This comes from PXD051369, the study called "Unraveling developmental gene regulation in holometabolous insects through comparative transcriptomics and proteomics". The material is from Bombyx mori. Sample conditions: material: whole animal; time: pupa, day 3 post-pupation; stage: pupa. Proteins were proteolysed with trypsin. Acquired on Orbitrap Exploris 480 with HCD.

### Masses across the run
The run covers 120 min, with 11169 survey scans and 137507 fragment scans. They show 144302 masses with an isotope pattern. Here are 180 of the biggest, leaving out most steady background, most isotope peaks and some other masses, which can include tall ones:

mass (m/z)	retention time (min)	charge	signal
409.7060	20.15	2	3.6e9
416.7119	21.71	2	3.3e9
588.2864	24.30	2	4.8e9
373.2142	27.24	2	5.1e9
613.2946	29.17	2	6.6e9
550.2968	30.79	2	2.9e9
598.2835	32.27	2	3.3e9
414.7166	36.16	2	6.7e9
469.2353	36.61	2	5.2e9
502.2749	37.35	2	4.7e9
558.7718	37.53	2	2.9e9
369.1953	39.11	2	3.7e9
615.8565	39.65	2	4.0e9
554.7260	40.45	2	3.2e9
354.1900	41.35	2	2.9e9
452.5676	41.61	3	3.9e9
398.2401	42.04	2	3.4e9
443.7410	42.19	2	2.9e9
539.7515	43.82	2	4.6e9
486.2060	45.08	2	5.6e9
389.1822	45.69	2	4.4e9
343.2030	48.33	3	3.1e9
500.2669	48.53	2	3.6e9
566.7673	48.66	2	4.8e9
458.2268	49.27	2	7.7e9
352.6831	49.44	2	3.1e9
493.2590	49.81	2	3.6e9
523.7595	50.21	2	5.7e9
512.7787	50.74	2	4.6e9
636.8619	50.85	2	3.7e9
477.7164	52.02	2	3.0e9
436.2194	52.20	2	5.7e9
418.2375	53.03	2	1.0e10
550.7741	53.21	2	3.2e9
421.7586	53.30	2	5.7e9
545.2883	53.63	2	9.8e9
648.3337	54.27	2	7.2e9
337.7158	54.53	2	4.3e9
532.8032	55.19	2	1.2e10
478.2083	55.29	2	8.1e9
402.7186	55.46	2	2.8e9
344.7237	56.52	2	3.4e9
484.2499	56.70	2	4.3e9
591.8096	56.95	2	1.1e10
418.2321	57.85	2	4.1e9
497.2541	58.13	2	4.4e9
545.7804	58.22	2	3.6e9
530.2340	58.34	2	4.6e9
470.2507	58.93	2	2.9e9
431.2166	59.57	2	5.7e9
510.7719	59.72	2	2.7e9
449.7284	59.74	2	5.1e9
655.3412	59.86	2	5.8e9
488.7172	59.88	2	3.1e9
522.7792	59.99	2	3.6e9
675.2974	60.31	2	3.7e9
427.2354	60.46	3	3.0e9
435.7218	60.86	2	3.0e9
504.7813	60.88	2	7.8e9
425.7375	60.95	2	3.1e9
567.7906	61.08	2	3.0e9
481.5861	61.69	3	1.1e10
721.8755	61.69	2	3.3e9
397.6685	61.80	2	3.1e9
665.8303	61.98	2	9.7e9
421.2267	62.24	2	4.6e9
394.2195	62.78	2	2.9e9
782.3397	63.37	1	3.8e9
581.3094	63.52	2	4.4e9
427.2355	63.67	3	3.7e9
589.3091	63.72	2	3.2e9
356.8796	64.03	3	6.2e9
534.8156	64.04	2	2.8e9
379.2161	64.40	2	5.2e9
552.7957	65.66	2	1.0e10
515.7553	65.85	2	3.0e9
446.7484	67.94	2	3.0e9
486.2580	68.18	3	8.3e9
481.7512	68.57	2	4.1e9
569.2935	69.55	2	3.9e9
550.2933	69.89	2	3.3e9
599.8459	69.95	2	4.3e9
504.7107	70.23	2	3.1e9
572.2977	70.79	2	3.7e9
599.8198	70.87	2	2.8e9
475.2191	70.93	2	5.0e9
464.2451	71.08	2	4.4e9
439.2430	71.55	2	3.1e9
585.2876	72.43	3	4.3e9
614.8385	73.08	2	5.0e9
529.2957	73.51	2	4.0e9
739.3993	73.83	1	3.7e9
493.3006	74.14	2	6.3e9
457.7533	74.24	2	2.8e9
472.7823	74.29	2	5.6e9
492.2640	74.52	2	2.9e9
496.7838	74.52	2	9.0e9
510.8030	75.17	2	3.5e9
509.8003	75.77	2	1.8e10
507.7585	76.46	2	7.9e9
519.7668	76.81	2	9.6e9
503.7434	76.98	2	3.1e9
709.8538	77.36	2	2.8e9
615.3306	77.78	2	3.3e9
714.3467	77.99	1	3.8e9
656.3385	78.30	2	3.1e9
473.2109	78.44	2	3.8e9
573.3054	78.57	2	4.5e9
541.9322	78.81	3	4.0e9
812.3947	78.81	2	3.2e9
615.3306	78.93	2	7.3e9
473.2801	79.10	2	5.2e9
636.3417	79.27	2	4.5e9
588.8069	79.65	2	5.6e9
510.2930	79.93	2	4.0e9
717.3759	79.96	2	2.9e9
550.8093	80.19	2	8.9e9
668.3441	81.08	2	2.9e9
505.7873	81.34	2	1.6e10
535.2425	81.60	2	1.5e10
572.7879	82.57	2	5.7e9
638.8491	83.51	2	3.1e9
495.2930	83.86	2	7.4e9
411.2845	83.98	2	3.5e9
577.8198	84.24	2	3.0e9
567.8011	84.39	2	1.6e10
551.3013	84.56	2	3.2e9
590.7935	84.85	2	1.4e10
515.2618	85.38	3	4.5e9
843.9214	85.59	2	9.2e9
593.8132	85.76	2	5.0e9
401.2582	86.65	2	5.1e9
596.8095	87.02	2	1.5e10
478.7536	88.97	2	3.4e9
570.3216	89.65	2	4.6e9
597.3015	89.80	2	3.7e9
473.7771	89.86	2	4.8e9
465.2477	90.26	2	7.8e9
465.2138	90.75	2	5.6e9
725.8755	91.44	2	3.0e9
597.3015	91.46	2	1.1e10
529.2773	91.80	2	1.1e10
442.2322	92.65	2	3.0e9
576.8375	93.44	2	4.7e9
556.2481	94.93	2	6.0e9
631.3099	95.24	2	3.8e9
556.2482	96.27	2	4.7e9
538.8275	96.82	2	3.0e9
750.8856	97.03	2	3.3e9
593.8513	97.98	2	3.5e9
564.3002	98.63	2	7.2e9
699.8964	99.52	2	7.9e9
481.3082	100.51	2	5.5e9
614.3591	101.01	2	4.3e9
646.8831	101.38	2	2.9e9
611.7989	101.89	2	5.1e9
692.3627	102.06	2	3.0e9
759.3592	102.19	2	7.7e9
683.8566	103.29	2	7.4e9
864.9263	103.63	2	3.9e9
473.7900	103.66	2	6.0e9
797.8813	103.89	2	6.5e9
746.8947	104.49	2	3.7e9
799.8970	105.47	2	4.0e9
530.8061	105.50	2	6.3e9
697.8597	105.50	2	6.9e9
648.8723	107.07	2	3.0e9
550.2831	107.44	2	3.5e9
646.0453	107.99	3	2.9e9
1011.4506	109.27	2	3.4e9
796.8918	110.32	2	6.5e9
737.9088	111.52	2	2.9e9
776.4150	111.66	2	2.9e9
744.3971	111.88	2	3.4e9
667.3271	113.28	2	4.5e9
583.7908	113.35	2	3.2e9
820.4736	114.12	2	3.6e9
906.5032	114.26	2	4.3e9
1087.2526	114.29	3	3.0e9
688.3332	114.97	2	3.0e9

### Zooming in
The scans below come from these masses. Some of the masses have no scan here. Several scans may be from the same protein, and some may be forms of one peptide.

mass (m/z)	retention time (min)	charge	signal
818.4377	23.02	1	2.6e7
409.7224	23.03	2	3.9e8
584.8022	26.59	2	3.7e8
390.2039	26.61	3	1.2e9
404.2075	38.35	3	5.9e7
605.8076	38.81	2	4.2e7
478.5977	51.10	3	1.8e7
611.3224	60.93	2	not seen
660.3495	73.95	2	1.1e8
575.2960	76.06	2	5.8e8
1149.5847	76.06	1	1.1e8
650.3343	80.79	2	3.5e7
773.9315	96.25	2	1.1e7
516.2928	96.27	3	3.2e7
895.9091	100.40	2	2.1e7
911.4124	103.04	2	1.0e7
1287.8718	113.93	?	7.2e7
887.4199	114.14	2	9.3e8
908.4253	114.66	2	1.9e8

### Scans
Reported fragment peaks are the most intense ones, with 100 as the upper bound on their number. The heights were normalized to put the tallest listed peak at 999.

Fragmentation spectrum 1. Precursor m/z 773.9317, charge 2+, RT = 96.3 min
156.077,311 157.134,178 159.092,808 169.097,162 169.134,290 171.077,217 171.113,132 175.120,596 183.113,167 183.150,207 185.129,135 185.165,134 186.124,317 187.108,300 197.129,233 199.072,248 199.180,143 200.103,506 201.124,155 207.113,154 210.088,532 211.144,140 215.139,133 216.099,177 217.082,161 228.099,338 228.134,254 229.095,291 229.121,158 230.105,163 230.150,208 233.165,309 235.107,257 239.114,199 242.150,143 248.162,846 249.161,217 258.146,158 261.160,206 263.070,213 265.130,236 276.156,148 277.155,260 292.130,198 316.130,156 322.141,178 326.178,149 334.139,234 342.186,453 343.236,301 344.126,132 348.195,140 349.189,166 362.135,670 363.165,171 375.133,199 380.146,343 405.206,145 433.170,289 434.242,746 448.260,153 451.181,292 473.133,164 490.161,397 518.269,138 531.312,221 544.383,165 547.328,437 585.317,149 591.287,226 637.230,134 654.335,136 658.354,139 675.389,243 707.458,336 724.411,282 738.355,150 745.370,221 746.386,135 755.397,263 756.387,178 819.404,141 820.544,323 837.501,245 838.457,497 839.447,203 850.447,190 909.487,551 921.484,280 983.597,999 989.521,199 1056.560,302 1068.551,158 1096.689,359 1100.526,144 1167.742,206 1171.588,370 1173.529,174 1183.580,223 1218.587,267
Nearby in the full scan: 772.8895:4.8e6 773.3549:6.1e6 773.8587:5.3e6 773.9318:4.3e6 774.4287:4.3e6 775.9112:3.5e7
Identified fragments: 186.124 is y1-H2O | 187.108 is y1-NH3 | 199.072 is b2-H2O | 217.082 is b2 | 362.135 is b3-H2O | 380.146 is b3 | 433.170 is b4-H2O | 451.181 is b4 | 544.383 is y4 | 707.458 is y5 | 820.544 is y6 | 983.597 is y7 | 1096.689 is y8
Possible peptides:
  ESYAIYIYKVLK[+57.0215] | 65%
  ESYAIYIYK[+57.0215]VLK | 10%
Same sequence; the site is what is uncertain.
From: Histone H2B (H2B-L, B9X1G5), if the peptide is right

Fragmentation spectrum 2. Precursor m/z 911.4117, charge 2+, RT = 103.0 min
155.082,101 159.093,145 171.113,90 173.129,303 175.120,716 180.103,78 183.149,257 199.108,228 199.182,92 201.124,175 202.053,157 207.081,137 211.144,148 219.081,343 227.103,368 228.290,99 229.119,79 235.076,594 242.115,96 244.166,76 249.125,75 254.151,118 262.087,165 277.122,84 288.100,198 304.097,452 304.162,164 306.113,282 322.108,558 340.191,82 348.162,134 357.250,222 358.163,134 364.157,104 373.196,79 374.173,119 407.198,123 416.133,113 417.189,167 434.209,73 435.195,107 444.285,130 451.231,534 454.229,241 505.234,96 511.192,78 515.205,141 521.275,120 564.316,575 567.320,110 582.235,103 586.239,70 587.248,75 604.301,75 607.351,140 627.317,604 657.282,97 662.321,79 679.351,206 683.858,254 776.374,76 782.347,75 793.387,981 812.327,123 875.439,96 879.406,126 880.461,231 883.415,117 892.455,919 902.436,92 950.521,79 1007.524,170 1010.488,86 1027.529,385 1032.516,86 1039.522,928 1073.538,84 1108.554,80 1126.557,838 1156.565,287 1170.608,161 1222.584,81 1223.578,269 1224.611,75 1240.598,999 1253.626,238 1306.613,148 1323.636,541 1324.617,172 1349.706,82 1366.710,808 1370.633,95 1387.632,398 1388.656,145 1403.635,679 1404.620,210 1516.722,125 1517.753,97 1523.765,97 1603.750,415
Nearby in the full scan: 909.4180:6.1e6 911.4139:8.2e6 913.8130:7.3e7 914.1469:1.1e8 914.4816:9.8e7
Identified fragments: 155.082 is b2-CH4SO | 173.129 is int. SI-CO | 175.120 is y1 | 201.124 is int. SI | 207.081 is int. M[+15.9949]S-CO | 219.081 is b2 | 229.119 is int. DI | 235.076 is int. M[+15.9949]S | 242.115 is b3-CH4SO | 277.122 is int. IM[+31.9898] | 288.100 is b3-H2O | 304.162 is y2 | 306.113 is b3 | 348.162 is int. M[+15.9949]SI | 364.157 is int. SIM[+31.9898] | 434.209 is y3-NH3 | 451.231 is y3 | 505.234 is int. DIFE | 511.192 is int. M[+15.9949]SIM[+31.9898] | 564.316 is y4 | 582.235 is b5 | 662.321 is y5-NH3 | 679.351 is y5 | 793.387 is y6 | 875.439 is y7-NH3 | 892.455 is y7 | 1039.522 is y8 | 1108.554 is y9-H2O | 1126.557 is y9 | 1222.584 is y10-H2O | 1223.578 is y10-NH3 | 1240.598 is y10 | 1403.635 is y11 | 1516.722 is y12 | 1603.750 is y13
Possible peptides:
  AM[+15.9949]SIM[+31.9898]NSFVNDIFER | 90%
From: Histone H2B (H2B-L, B9X1G5)

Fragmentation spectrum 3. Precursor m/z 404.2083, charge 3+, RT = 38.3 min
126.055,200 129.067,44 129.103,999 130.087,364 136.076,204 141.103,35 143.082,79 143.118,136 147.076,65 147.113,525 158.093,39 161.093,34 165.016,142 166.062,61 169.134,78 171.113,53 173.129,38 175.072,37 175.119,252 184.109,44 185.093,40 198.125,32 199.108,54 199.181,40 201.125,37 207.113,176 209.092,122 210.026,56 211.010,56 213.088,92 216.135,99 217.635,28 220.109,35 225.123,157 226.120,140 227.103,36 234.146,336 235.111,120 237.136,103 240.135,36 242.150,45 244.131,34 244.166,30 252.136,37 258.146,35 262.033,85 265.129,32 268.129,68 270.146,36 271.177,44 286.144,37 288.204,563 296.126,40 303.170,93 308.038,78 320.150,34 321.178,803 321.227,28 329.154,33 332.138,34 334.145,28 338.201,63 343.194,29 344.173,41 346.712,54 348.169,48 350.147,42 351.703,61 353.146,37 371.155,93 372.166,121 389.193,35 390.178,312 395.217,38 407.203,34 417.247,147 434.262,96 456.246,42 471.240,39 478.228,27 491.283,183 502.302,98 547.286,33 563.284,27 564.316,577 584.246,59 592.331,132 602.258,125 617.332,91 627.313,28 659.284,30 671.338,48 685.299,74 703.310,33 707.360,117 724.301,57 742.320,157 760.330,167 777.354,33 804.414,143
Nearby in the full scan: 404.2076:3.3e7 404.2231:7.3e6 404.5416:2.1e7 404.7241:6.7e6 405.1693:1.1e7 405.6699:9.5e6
Identified fragments: none made
Possible peptides: no peptide assigned

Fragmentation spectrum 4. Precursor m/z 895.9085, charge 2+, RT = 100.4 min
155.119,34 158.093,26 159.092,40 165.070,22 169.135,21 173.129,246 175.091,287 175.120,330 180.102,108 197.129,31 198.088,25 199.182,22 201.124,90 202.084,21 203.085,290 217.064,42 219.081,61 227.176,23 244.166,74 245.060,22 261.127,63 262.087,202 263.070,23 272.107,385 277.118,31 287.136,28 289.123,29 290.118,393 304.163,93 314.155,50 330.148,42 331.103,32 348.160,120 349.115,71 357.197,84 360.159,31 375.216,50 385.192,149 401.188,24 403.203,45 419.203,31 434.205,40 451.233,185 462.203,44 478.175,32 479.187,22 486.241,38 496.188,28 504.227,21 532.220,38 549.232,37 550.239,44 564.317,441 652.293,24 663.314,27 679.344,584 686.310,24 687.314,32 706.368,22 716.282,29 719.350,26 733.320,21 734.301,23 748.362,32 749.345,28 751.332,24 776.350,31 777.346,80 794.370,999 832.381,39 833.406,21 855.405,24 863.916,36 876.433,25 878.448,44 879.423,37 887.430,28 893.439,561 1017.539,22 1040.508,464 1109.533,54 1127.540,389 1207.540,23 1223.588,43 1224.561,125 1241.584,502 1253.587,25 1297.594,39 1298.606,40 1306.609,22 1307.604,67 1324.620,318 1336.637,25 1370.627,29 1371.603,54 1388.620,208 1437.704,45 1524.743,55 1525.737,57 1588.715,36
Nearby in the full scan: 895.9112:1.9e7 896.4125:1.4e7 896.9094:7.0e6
Against scan 2, this peptide measures about 31.01 Da lighter. The peaks in common include scan 2's y1, y2, y3, y4 and y5.
Identified fragments: 158.093 is y1-NH3 | 173.129 is int. SI-CO | 175.091 is a2 | 175.120 is y1 | 201.124 is int. SI | 202.084 is int. NS | 203.085 is b2 | 219.081 is int. MS | 261.127 is int. IM[+15.9949] | 262.087 is int. M[+15.9949]N | 272.107 is b3-H2O | 277.118 is int. FE | 287.136 is y2-NH3 | 290.118 is b3 | 304.163 is y2 | 330.148 is int. SIM[+15.9949]-H2O | 348.160 is int. SIM[+15.9949] | 385.192 is b4-H2O | 403.203 is b4 | 434.205 is y3-NH3 | 451.233 is y3 | 462.203 is int. SIM[+15.9949]N | 486.241 is b5-CH4SO | 496.188 is int. M[+15.9949]NSF | 550.239 is b5 | 564.317 is y4 | 679.344 is y5 | 687.314 is b7-CH4SO | 777.346 is y6-NH3 | 794.370 is y6 | 863.916 is precursor-CH4SO 2+ | 893.439 is y7 | 1040.508 is y8 | 1109.533 is y9-H2O | 1127.540 is y9 | 1224.561 is y10-NH3 | 1241.584 is y10 | 1324.620 is y11-CH4SO | 1371.603 is y11-NH3 | 1388.620 is y11 | 1437.704 is y12-CH4SO | 1524.743 is y13-CH4SO | 1525.737 is y13-CH4SO 13C
Possible peptides:
  AMSIM[+15.9949]NSFVN[+0.9840]DIFER | 99%
From: Histone H2B (H2B-L, B9X1G5)

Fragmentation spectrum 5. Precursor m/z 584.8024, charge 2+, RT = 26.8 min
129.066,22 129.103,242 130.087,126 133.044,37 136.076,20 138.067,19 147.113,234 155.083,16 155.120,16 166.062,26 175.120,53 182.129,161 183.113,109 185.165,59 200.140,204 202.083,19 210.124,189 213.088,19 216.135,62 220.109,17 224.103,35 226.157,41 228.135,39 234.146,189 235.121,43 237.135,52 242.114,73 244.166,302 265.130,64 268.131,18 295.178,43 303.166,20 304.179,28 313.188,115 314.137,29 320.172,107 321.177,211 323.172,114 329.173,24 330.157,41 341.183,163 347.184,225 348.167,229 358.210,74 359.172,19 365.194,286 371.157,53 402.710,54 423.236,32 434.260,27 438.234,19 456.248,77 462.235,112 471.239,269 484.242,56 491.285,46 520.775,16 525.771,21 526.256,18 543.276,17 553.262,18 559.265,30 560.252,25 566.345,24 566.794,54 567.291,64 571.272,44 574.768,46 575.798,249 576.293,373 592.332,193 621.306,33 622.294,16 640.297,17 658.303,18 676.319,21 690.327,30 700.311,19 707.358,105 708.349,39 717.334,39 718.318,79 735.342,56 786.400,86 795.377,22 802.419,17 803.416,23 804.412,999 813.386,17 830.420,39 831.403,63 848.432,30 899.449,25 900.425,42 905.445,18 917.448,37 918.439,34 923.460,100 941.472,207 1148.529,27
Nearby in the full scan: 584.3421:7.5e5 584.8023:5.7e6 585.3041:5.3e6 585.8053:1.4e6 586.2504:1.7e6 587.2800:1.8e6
Identified fragments: 129.103 is y1-H2O | 130.087 is y1-NH3 | 147.113 is y1 | 200.140 is a2 | 210.124 is b2-H2O | 213.088 is int. PD | 216.135 is y2-H2O | 228.135 is b2 | 234.146 is y2 | 235.121 is int. HP | 237.135 is int. VH | 303.166 is y3-H2O | 314.137 is int. PDT | 321.177 is y3 | 347.184 is b3-H2O | 348.167 is b3-NH3 | 359.172 is b7-H2O 2+ | 365.194 is b3 | 371.157 is int. PDTG | 402.710 is y8 2+ | 434.260 is y4 | 462.235 is y9-H2O 2+ | 471.239 is y9 2+ | 484.242 is int. PDTGI | 491.285 is y5 | 520.775 is y10 2+ | 559.265 is b5-H2O | 560.252 is b5-NH3 | 571.272 is int. PDTGIS | 575.798 is precursor-H2O 2+ | 576.293 is precursor-NH3 2+ | 592.332 is y6 | 690.327 is y7-NH3 | 707.358 is y7 | 717.334 is b7-H2O | 718.318 is b7-NH3 | 735.342 is b7 | 786.400 is y8-H2O | 804.412 is y8 | 830.420 is b8-H2O | 831.403 is b8-NH3 | 848.432 is b8 | 917.448 is b9-H2O | 918.439 is b9-NH3 | 923.460 is y9-H2O | 941.472 is y9
Possible peptides:
  QVHPDTGISSK | 99%
From: Histone H2B (H2B-L, B9X1G5)

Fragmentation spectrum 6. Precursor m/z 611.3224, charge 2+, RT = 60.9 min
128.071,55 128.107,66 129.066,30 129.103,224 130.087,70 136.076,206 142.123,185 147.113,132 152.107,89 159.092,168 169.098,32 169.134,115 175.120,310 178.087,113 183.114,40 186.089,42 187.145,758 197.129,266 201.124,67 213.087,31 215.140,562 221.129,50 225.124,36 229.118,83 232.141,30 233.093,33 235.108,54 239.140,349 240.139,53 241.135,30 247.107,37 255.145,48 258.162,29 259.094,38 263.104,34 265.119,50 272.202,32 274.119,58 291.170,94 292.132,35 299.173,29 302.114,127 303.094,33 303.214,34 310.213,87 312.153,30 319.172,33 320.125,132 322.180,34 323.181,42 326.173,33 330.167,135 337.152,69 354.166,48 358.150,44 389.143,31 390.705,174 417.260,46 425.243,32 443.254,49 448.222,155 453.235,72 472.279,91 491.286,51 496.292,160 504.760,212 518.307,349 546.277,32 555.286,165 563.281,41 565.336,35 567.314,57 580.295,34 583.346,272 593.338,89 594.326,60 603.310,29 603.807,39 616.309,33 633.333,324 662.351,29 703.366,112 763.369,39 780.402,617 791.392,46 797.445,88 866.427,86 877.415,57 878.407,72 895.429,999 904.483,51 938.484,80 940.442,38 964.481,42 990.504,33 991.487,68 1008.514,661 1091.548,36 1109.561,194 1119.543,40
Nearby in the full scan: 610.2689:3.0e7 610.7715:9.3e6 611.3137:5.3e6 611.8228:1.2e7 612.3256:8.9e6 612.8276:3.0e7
Identified fragments: none made
Possible peptides: not identified

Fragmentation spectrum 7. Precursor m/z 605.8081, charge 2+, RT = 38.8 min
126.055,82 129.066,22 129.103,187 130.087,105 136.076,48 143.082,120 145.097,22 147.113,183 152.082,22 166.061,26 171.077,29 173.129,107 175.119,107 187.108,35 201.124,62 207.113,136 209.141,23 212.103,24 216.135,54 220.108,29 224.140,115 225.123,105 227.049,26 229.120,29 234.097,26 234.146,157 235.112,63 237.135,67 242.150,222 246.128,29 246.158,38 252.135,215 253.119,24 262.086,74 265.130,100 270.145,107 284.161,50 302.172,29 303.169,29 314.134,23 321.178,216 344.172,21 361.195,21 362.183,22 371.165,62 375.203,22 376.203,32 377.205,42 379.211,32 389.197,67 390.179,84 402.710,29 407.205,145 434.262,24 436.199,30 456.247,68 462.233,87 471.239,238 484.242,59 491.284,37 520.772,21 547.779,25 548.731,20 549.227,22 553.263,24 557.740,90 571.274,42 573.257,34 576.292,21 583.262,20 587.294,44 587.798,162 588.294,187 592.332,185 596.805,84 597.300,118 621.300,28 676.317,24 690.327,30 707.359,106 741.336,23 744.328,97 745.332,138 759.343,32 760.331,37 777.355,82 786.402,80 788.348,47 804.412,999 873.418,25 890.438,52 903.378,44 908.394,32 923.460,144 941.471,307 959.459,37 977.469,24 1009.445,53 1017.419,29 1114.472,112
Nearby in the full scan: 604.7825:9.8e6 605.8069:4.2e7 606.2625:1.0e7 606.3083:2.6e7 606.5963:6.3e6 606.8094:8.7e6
Against scan 5, the neutral mass is about 42.01 Da heavier. The peaks in common include that scan's y5, y6, y7, y8, y8 2+, y9, y9 2+ and y10 2+. Shifted by that mass: scan 5's b2 to 270.145, b3 to 407.205, b7 to 777.355, b8 to 890.438.
Identified fragments: 129.103 is y1-H2O | 130.087 is y1-NH3 | 143.082 is a1 | 147.113 is y1 | 171.077 is b1 | 173.129 is int. IS-CO | 201.124 is int. IS | 209.141 is int. VH-CO | 216.135 is y2-H2O | 234.146 is y2 | 237.135 is int. VH | 242.150 is a2 | 252.135 is b2-H2O | 253.119 is b2-NH3 | 270.145 is b2 | 303.169 is y3-H2O | 314.134 is int. PDT | 321.178 is y3 | 379.211 is a3 | 389.197 is b3-H2O | 390.179 is b3-NH3 | 402.710 is y8 2+ | 407.205 is b3 | 434.262 is y4 | 462.233 is y9-H2O 2+ | 471.239 is y9 2+ | 484.242 is int. PDTGI | 491.284 is y5 | 520.772 is y10 2+ | 571.274 is int. PDTGIS | 592.332 is y6 | 596.805 is precursor-H2O 2+ | 597.300 is precursor-NH3 2+ | 690.327 is y7-NH3 | 707.359 is y7 | 759.343 is b7-H2O | 760.331 is b7-NH3 | 777.355 is b7 | 786.402 is y8-H2O | 804.412 is y8 | 873.418 is b8-NH3 | 890.438 is b8 | 923.460 is y9-H2O | 941.471 is y9 | 959.459 is b9-H2O | 977.469 is b9
Possible peptides:
  [+42.0106]-QVHPDTGISSK | 80%
From: Histone H2B (H2B-L, B9X1G5), if the peptide is right

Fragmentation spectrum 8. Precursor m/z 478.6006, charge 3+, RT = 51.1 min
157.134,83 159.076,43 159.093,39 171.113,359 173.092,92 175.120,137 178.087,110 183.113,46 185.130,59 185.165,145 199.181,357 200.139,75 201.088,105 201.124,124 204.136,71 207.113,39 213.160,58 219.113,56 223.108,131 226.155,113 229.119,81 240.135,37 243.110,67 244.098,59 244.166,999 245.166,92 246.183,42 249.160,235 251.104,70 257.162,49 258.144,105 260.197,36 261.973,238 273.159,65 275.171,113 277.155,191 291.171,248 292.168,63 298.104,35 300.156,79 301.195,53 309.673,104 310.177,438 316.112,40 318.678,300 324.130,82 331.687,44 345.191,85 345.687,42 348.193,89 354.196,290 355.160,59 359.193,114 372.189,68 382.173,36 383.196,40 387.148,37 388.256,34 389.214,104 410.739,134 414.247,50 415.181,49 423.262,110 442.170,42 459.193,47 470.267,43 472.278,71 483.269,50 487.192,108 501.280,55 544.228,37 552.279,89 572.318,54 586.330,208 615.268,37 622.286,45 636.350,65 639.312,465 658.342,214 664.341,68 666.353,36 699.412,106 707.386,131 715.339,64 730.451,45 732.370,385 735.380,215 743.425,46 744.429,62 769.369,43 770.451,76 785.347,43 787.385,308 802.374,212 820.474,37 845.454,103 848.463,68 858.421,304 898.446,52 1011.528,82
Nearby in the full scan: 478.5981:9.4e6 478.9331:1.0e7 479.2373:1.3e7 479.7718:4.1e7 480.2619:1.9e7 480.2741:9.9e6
Identified fragments: 292.168 is y2-H2O | 310.177 is y2 | 359.193 is b6-H2O 2+ | 414.247 is b3 | 423.262 is y3 | 483.269 is b4-H2O | 501.280 is b4 | 586.330 is y4 | 636.350 is a5 | 664.341 is b5 | 699.412 is y5 | 707.386 is a6 | 735.380 is b6 | 770.451 is y6 | 820.474 is a7 | 848.463 is b7 | 1011.528 is b8
Possible peptides:
  RKESYAIYIYK | 90%
From: Histone H2B (H2B-L, B9X1G5)

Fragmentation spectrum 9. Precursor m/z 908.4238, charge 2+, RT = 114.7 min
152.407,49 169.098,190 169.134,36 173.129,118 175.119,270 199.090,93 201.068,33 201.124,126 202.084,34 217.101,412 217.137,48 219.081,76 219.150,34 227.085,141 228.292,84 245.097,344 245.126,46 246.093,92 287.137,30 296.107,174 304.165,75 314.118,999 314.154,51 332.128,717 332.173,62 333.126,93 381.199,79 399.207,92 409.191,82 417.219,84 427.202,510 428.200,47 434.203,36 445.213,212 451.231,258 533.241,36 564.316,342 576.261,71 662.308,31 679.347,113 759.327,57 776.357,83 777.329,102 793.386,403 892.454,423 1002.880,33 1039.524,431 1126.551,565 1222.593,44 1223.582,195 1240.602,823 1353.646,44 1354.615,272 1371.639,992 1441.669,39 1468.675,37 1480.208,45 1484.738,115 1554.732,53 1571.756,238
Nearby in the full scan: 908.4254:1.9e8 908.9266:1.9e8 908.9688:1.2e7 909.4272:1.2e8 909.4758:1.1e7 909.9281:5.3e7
Relative to scan 2, this peptide measures about 5.98 Da lighter. Shared peaks include that scan's y3, y4, y5, y6, y7, y8, y9 and y10.
Identified fragments: 173.129 is int. SI-CO | 175.119 is y1 | 201.068 is int. MS-H2O | 201.124 is int. SI | 202.084 is int. NS | 217.101 is a2 | 219.081 is int. MS | 227.085 is b2-H2O | 245.097 is b2 | 246.093 is int. MN | 287.137 is y2-NH3 | 304.165 is y2 | 314.118 is b3-H2O | 332.128 is b3 | 333.126 is int. MNS | 417.219 is a4 | 427.202 is b4-H2O | 434.203 is y3-NH3 | 445.213 is b4 | 451.231 is y3 | 564.316 is y4 | 679.347 is y5 | 776.357 is y6-NH3 | 777.329 is b7 | 793.386 is y6 | 892.454 is y7 | 1039.524 is y8 | 1126.551 is y9 | 1222.593 is y10-H2O | 1223.582 is y10-NH3 | 1240.602 is y10 | 1354.615 is y11-NH3 | 1371.639 is y11 | 1484.738 is y12 | 1554.732 is y13-NH3 | 1571.756 is y13
Possible peptides:
  [+42.0106]-AMSIMNSFVNDIFER | 90%
From: Histone H2B (H2B-L, B9X1G5)

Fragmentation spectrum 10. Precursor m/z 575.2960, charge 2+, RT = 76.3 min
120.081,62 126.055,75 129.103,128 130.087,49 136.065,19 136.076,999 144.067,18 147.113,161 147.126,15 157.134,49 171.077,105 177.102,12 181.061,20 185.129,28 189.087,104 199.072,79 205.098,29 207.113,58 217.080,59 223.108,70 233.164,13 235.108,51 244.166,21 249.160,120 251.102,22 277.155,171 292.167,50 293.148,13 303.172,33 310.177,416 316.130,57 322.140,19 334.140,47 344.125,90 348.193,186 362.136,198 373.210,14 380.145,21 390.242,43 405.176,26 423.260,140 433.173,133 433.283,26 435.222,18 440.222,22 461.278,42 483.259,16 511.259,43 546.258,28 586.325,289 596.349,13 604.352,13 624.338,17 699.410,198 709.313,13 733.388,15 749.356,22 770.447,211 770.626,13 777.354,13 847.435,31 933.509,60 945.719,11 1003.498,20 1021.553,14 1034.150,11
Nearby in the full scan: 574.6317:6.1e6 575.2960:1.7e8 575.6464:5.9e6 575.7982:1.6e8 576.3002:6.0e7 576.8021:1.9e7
Against scan 8, the neutral mass is about 284.20 Da lighter. Shared peaks include that scan's y2, y3, y4, y5 and y6. Shifted by that mass: that scan's b4 to 217.080 (b2 here), b5 to 380.145 (b3 here).
Identified fragments: 129.103 is y1-H2O | 130.087 is y1-NH3 | 136.076 is immonium Y | 147.113 is y1 | 157.134 is int. AI-CO | 185.129 is int. AI | 189.087 is a2 | 199.072 is b2-H2O | 207.113 is int. YA-CO | 217.080 is b2 | 223.108 is int. SY-CO | 235.108 is int. YA | 249.160 is int. IY-CO | 251.102 is int. SY | 277.155 is int. IY | 292.167 is y2-H2O | 293.148 is y2-NH3 | 310.177 is y2 | 322.140 is int. SYA | 348.193 is int. YAI | 362.136 is b3-H2O | 380.145 is b3 | 390.242 is int. IYI | 423.260 is y3 | 433.173 is b4-H2O | 435.222 is int. SYAI | 461.278 is int. AIYI | 511.259 is int. YAIY | 546.258 is b5-H2O | 586.325 is y4 | 699.410 is y5 | 709.313 is b6-H2O | 770.447 is y6 | 933.509 is y7
Possible peptides:
  ESYAIYIYK | 99%
From: Histone H2B (H2B-L, B9X1G5)

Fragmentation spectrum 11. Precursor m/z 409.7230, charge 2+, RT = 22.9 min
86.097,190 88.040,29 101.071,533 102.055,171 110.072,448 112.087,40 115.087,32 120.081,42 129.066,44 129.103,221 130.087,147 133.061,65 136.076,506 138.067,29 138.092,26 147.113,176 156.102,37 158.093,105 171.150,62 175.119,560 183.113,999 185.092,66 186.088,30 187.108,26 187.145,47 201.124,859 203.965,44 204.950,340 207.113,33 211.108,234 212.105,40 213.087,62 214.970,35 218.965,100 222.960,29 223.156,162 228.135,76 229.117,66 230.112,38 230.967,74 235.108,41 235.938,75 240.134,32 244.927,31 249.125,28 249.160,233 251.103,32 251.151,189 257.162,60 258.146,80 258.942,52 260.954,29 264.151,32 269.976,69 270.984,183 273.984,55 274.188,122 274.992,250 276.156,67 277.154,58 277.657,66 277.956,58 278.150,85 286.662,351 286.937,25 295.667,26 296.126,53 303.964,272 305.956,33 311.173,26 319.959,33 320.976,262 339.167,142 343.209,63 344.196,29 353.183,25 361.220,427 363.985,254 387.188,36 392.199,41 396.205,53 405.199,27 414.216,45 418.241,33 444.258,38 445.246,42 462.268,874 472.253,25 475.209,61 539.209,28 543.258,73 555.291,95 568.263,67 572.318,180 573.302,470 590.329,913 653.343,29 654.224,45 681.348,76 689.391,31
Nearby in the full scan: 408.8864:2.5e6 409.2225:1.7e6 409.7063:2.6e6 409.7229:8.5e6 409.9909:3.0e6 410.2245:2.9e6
Identified fragments: 101.071 is immonium Q | 102.055 is a1 | 112.087 is immonium R-NH3 | 158.093 is y1-NH3 | 175.119 is y1 | 187.108 is int. SV | 201.124 is a2 | 211.108 is b2-H2O | 212.105 is int. QT-H2O | 228.135 is int. VQ | 229.117 is b2 | 230.112 is int. QT | 257.162 is y2-NH3 | 274.188 is y2 | 286.662 is y5-H2O 2+ | 295.667 is y5 2+ | 339.167 is b3-H2O | 343.209 is y3-H2O | 344.196 is y3-NH3 | 361.220 is y3 | 444.258 is y4-H2O | 445.246 is y4-NH3 | 462.268 is y4 | 572.318 is y5-H2O | 573.302 is y5-NH3 | 590.329 is y5 | 689.391 is y6
Possible peptides:
  EVQTSVR | 99%
From: Histone H2B (H2B-L, B9X1G5)

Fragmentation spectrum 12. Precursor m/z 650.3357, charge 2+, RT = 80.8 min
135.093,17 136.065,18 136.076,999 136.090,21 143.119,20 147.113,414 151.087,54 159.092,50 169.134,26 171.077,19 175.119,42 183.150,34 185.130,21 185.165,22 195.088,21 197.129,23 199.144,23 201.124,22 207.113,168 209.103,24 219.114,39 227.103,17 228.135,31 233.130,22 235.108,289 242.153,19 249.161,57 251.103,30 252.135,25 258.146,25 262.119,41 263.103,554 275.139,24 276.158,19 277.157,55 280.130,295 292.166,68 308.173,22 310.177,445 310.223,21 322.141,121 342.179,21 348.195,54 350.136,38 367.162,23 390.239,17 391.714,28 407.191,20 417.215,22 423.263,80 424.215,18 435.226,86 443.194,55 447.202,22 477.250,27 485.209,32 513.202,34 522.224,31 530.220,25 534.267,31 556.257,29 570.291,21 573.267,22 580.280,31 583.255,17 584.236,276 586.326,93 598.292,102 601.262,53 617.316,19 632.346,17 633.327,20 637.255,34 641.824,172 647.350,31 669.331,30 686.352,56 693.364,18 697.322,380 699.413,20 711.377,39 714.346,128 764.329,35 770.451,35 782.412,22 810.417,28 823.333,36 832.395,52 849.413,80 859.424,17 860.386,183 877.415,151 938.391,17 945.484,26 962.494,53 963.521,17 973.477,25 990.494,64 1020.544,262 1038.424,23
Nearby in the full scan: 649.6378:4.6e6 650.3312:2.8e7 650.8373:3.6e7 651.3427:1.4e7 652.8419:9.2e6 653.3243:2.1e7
Compared with scan 8, the neutral mass is about 134.12 Da lighter. Shared peaks include that scan's y2, y3, y4, y5 and y6. Shifted by that mass: that scan's b3 to 280.130 (b2 here), b4 to 367.162 (b3 here), b5 to 530.220 (b4 here), b6 to 601.262 (b5 here), b7 to 714.346 (b6 here).
Identified fragments: 136.076 is immonium Y | 147.113 is y1 | 185.130 is int. AI | 207.113 is int. YA-CO | 235.108 is int. YA | 249.161 is int. IY-CO | 251.103 is int. SY | 252.135 is a2 | 262.119 is b2-H2O | 263.103 is b2-NH3 | 277.157 is int. IY | 280.130 is b2 | 292.166 is y2-H2O | 310.177 is y2 | 322.141 is int. SYA | 348.195 is int. YAI | 350.136 is b3-NH3 | 367.162 is b3 | 390.239 is int. IYI | 423.263 is y3 | 435.226 is int. SYAI | 513.202 is b4-NH3 | 530.220 is b4 | 573.267 is a5 | 583.255 is b5-H2O | 584.236 is b5-NH3 | 586.326 is y4 | 601.262 is b5 | 641.824 is precursor-NH3 2+ | 686.352 is a6 | 697.322 is b6-NH3 | 699.413 is y5 | 714.346 is b6 | 770.451 is y6 | 849.413 is a7 | 860.386 is b7-NH3 | 877.415 is b7 | 962.494 is a8 | 973.477 is b8-NH3 | 990.494 is b8 | 1020.544 is y8
Possible peptides:
  KESYAIYIYK plus a sodium ion in place of a proton (+21.982 Da), site not determined | 90%
From: Histone H2B (H2B-L, B9X1G5)

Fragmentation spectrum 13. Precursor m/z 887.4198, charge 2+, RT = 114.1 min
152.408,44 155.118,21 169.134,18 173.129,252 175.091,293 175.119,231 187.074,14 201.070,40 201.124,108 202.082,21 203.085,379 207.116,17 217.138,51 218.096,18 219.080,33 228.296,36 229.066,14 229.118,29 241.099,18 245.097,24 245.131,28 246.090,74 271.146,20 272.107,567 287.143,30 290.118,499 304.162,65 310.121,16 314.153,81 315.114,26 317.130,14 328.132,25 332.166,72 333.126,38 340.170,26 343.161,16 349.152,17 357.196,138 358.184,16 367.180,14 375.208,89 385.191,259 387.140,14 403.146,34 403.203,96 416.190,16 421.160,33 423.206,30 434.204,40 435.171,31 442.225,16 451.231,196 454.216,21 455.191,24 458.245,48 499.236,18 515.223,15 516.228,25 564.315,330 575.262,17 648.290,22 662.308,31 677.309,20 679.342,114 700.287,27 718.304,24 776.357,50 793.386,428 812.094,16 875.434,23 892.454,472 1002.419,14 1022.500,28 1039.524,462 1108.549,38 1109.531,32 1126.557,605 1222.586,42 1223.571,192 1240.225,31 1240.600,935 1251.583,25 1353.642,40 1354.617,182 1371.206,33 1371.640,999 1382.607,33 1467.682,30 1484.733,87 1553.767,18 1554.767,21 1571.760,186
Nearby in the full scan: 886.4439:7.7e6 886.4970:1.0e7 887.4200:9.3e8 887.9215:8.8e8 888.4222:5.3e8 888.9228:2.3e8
Compared with scan 9, the neutral mass is about 42.01 Da lighter. The peaks in common include scan 9's y6, y7, y8, y9, y10, y11, y12 and y13. Moved by the same mass: scan 9's b2 to 203.085, b3 to 290.118, b4 to 403.203.
Identified fragments: 173.129 is int. SI-CO | 175.091 is a2 | 175.119 is y1 | 201.070 is int. MS-H2O | 201.124 is int. SI | 202.082 is int. NS | 203.085 is b2 | 217.138 is int. IM-CO | 218.096 is int. MN-CO | 219.080 is int. MS | 229.118 is int. DI | 245.131 is int. IM | 246.090 is int. MN | 272.107 is b3-H2O | 290.118 is b3 | 304.162 is y2 | 314.153 is int. MSI-H2O | 315.114 is int. MNS-H2O | 332.166 is int. MSI | 333.126 is int. MNS | 343.161 is int. NDI | 349.152 is int. NSF | 375.208 is a4 | 385.191 is b4-H2O | 403.203 is b4 | 434.204 is y3-NH3 | 451.231 is y3 | 516.228 is b5-H2O | 564.315 is y4 | 648.290 is b6 | 679.342 is y5 | 776.357 is y6-NH3 | 793.386 is y6 | 875.434 is y7-NH3 | 892.454 is y7 | 1022.500 is y8-NH3 | 1039.524 is y8 | 1108.549 is y9-H2O | 1109.531 is y9-NH3 | 1126.557 is y9 | 1222.586 is y10-H2O | 1223.571 is y10-NH3 | 1240.600 is y10 | 1354.617 is y11-NH3 | 1371.640 is y11 | 1484.733 is y12 | 1571.760 is y13
Possible peptides:
  AMSIMNSFVNDIFER | 99%
From: Histone H2B (H2B-L, B9X1G5)

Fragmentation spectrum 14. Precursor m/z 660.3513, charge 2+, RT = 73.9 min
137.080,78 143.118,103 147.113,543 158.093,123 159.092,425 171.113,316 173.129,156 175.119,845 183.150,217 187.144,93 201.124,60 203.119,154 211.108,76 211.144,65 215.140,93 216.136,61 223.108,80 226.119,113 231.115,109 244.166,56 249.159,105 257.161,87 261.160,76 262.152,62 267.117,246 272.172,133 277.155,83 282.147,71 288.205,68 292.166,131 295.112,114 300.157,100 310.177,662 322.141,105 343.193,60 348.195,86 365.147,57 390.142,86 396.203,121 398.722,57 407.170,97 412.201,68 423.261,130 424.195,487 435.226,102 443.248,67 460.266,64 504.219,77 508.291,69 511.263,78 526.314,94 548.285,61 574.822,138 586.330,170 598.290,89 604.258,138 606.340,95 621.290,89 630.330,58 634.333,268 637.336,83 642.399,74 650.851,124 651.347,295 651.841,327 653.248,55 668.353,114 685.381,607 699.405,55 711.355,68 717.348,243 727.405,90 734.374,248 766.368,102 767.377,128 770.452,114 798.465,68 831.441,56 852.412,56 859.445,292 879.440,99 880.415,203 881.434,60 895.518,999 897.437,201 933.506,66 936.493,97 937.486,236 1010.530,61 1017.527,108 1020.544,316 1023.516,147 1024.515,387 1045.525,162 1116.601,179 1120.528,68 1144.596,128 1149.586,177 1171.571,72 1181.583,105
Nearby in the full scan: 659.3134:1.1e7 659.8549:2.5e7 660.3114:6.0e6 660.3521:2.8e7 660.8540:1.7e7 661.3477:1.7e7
Against scan 12, the neutral mass is about 20.03 Da heavier. The peaks in common include that scan's y1, y2, y3, y4, y5, y6 and y8. Moved by the same mass: scan 12's b2 to 300.157, b5 to 621.290, b6 to 734.374, b7 to 897.437, b8 to 1010.530.
Identified fragments: 143.118 is a1 | 147.113 is y1 | 171.113 is b1 | 282.147 is b2-H2O | 292.166 is y2-H2O | 300.157 is b2 | 310.177 is y2 | 322.141 is int. SYA | 348.195 is int. YAI | 423.261 is y3 | 435.226 is int. SYAI | 586.330 is y4 | 604.258 is b5-NH3 | 621.290 is b5 | 651.347 is precursor-H2O 2+ | 651.841 is precursor-NH3 2+ | 699.405 is y5 | 717.348 is b6-NH3 | 734.374 is b6 | 770.452 is y6 | 880.415 is b7-NH3 | 897.437 is b7 | 933.506 is y7 | 1010.530 is b8 | 1020.544 is y8 | 1149.586 is y9
Possible peptides:
  [+42.0106]-KESYAIYIYK | 90%
From: Histone H2B (H2B-L, B9X1G5)

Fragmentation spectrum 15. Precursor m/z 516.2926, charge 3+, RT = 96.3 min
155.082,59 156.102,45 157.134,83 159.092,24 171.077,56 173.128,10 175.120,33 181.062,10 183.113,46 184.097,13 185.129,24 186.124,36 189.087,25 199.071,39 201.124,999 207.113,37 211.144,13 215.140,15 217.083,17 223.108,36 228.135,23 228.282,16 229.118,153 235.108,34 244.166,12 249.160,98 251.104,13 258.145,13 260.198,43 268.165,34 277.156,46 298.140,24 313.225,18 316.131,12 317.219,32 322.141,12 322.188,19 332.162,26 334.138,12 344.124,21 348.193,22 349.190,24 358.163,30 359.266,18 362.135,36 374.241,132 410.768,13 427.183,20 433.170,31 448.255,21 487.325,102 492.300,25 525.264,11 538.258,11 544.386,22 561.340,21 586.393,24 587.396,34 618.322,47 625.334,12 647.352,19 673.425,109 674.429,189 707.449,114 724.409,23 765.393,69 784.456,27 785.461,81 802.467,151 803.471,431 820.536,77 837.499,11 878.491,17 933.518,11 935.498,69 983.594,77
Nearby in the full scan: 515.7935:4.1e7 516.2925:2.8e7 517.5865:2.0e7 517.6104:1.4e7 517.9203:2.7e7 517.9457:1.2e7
Identified fragments: 189.087 is a2 | 199.071 is b2-H2O | 217.083 is b2 | 260.198 is y2 | 359.266 is y3 | 362.135 is b3-H2O | 410.768 is y6 2+ | 433.170 is b4-H2O | 492.300 is y7 2+ | 544.386 is y4 | 707.449 is y5 | 820.536 is y6 | 983.594 is y7
Possible peptides:
  ESYAIYIYK[+57.0215]VLK | 40%
From: Histone H2B (H2B-L, B9X1G5), if the peptide is right

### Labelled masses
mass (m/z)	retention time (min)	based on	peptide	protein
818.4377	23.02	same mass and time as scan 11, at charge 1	EVQTSVR	H2B-L
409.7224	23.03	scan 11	EVQTSVR	H2B-L
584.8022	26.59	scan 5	QVHPDTGISSK	H2B-L
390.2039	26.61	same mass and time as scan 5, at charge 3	QVHPDTGISSK	H2B-L
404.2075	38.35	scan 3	no label	-
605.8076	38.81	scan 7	[+42.0106]-QVHPDTGISSK (uncertain)	H2B-L, if the peptide is right
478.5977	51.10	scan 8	RKESYAIYIYK	H2B-L
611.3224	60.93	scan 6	no label	-
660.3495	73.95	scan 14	[+42.0106]-KESYAIYIYK	H2B-L
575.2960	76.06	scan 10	ESYAIYIYK	H2B-L
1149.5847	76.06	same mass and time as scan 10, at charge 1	ESYAIYIYK	H2B-L
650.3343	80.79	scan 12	KESYAIYIYK and a sodium ion in place of a proton (+21.982 Da), position not fixed by the fragments	H2B-L
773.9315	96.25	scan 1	ESYAIYIYKVLK[+57.0215] (uncertain)	H2B-L, if the peptide is right
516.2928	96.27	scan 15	ESYAIYIYK[+57.0215]VLK (only a guess)	H2B-L, if the peptide is right
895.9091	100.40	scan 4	AMSIM[+15.9949]NSFVN[+0.9840]DIFER	H2B-L
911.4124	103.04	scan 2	AM[+15.9949]SIM[+31.9898]NSFVNDIFER	H2B-L
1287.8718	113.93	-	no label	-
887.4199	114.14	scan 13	AMSIMNSFVNDIFER	H2B-L
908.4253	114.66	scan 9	[+42.0106]-AMSIMNSFVNDIFER	H2B-L

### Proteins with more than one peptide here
- Scans 2, 4, 5, 8, 9, 10, 11, 12, 13 and 14: 6 peptides of Histone H2B (H2B-L, B9X1G5). These scans cover residues 32-42, 46-71 and 92-98 of its 124 residues. Scans 1, 7 and 15 may belong here too.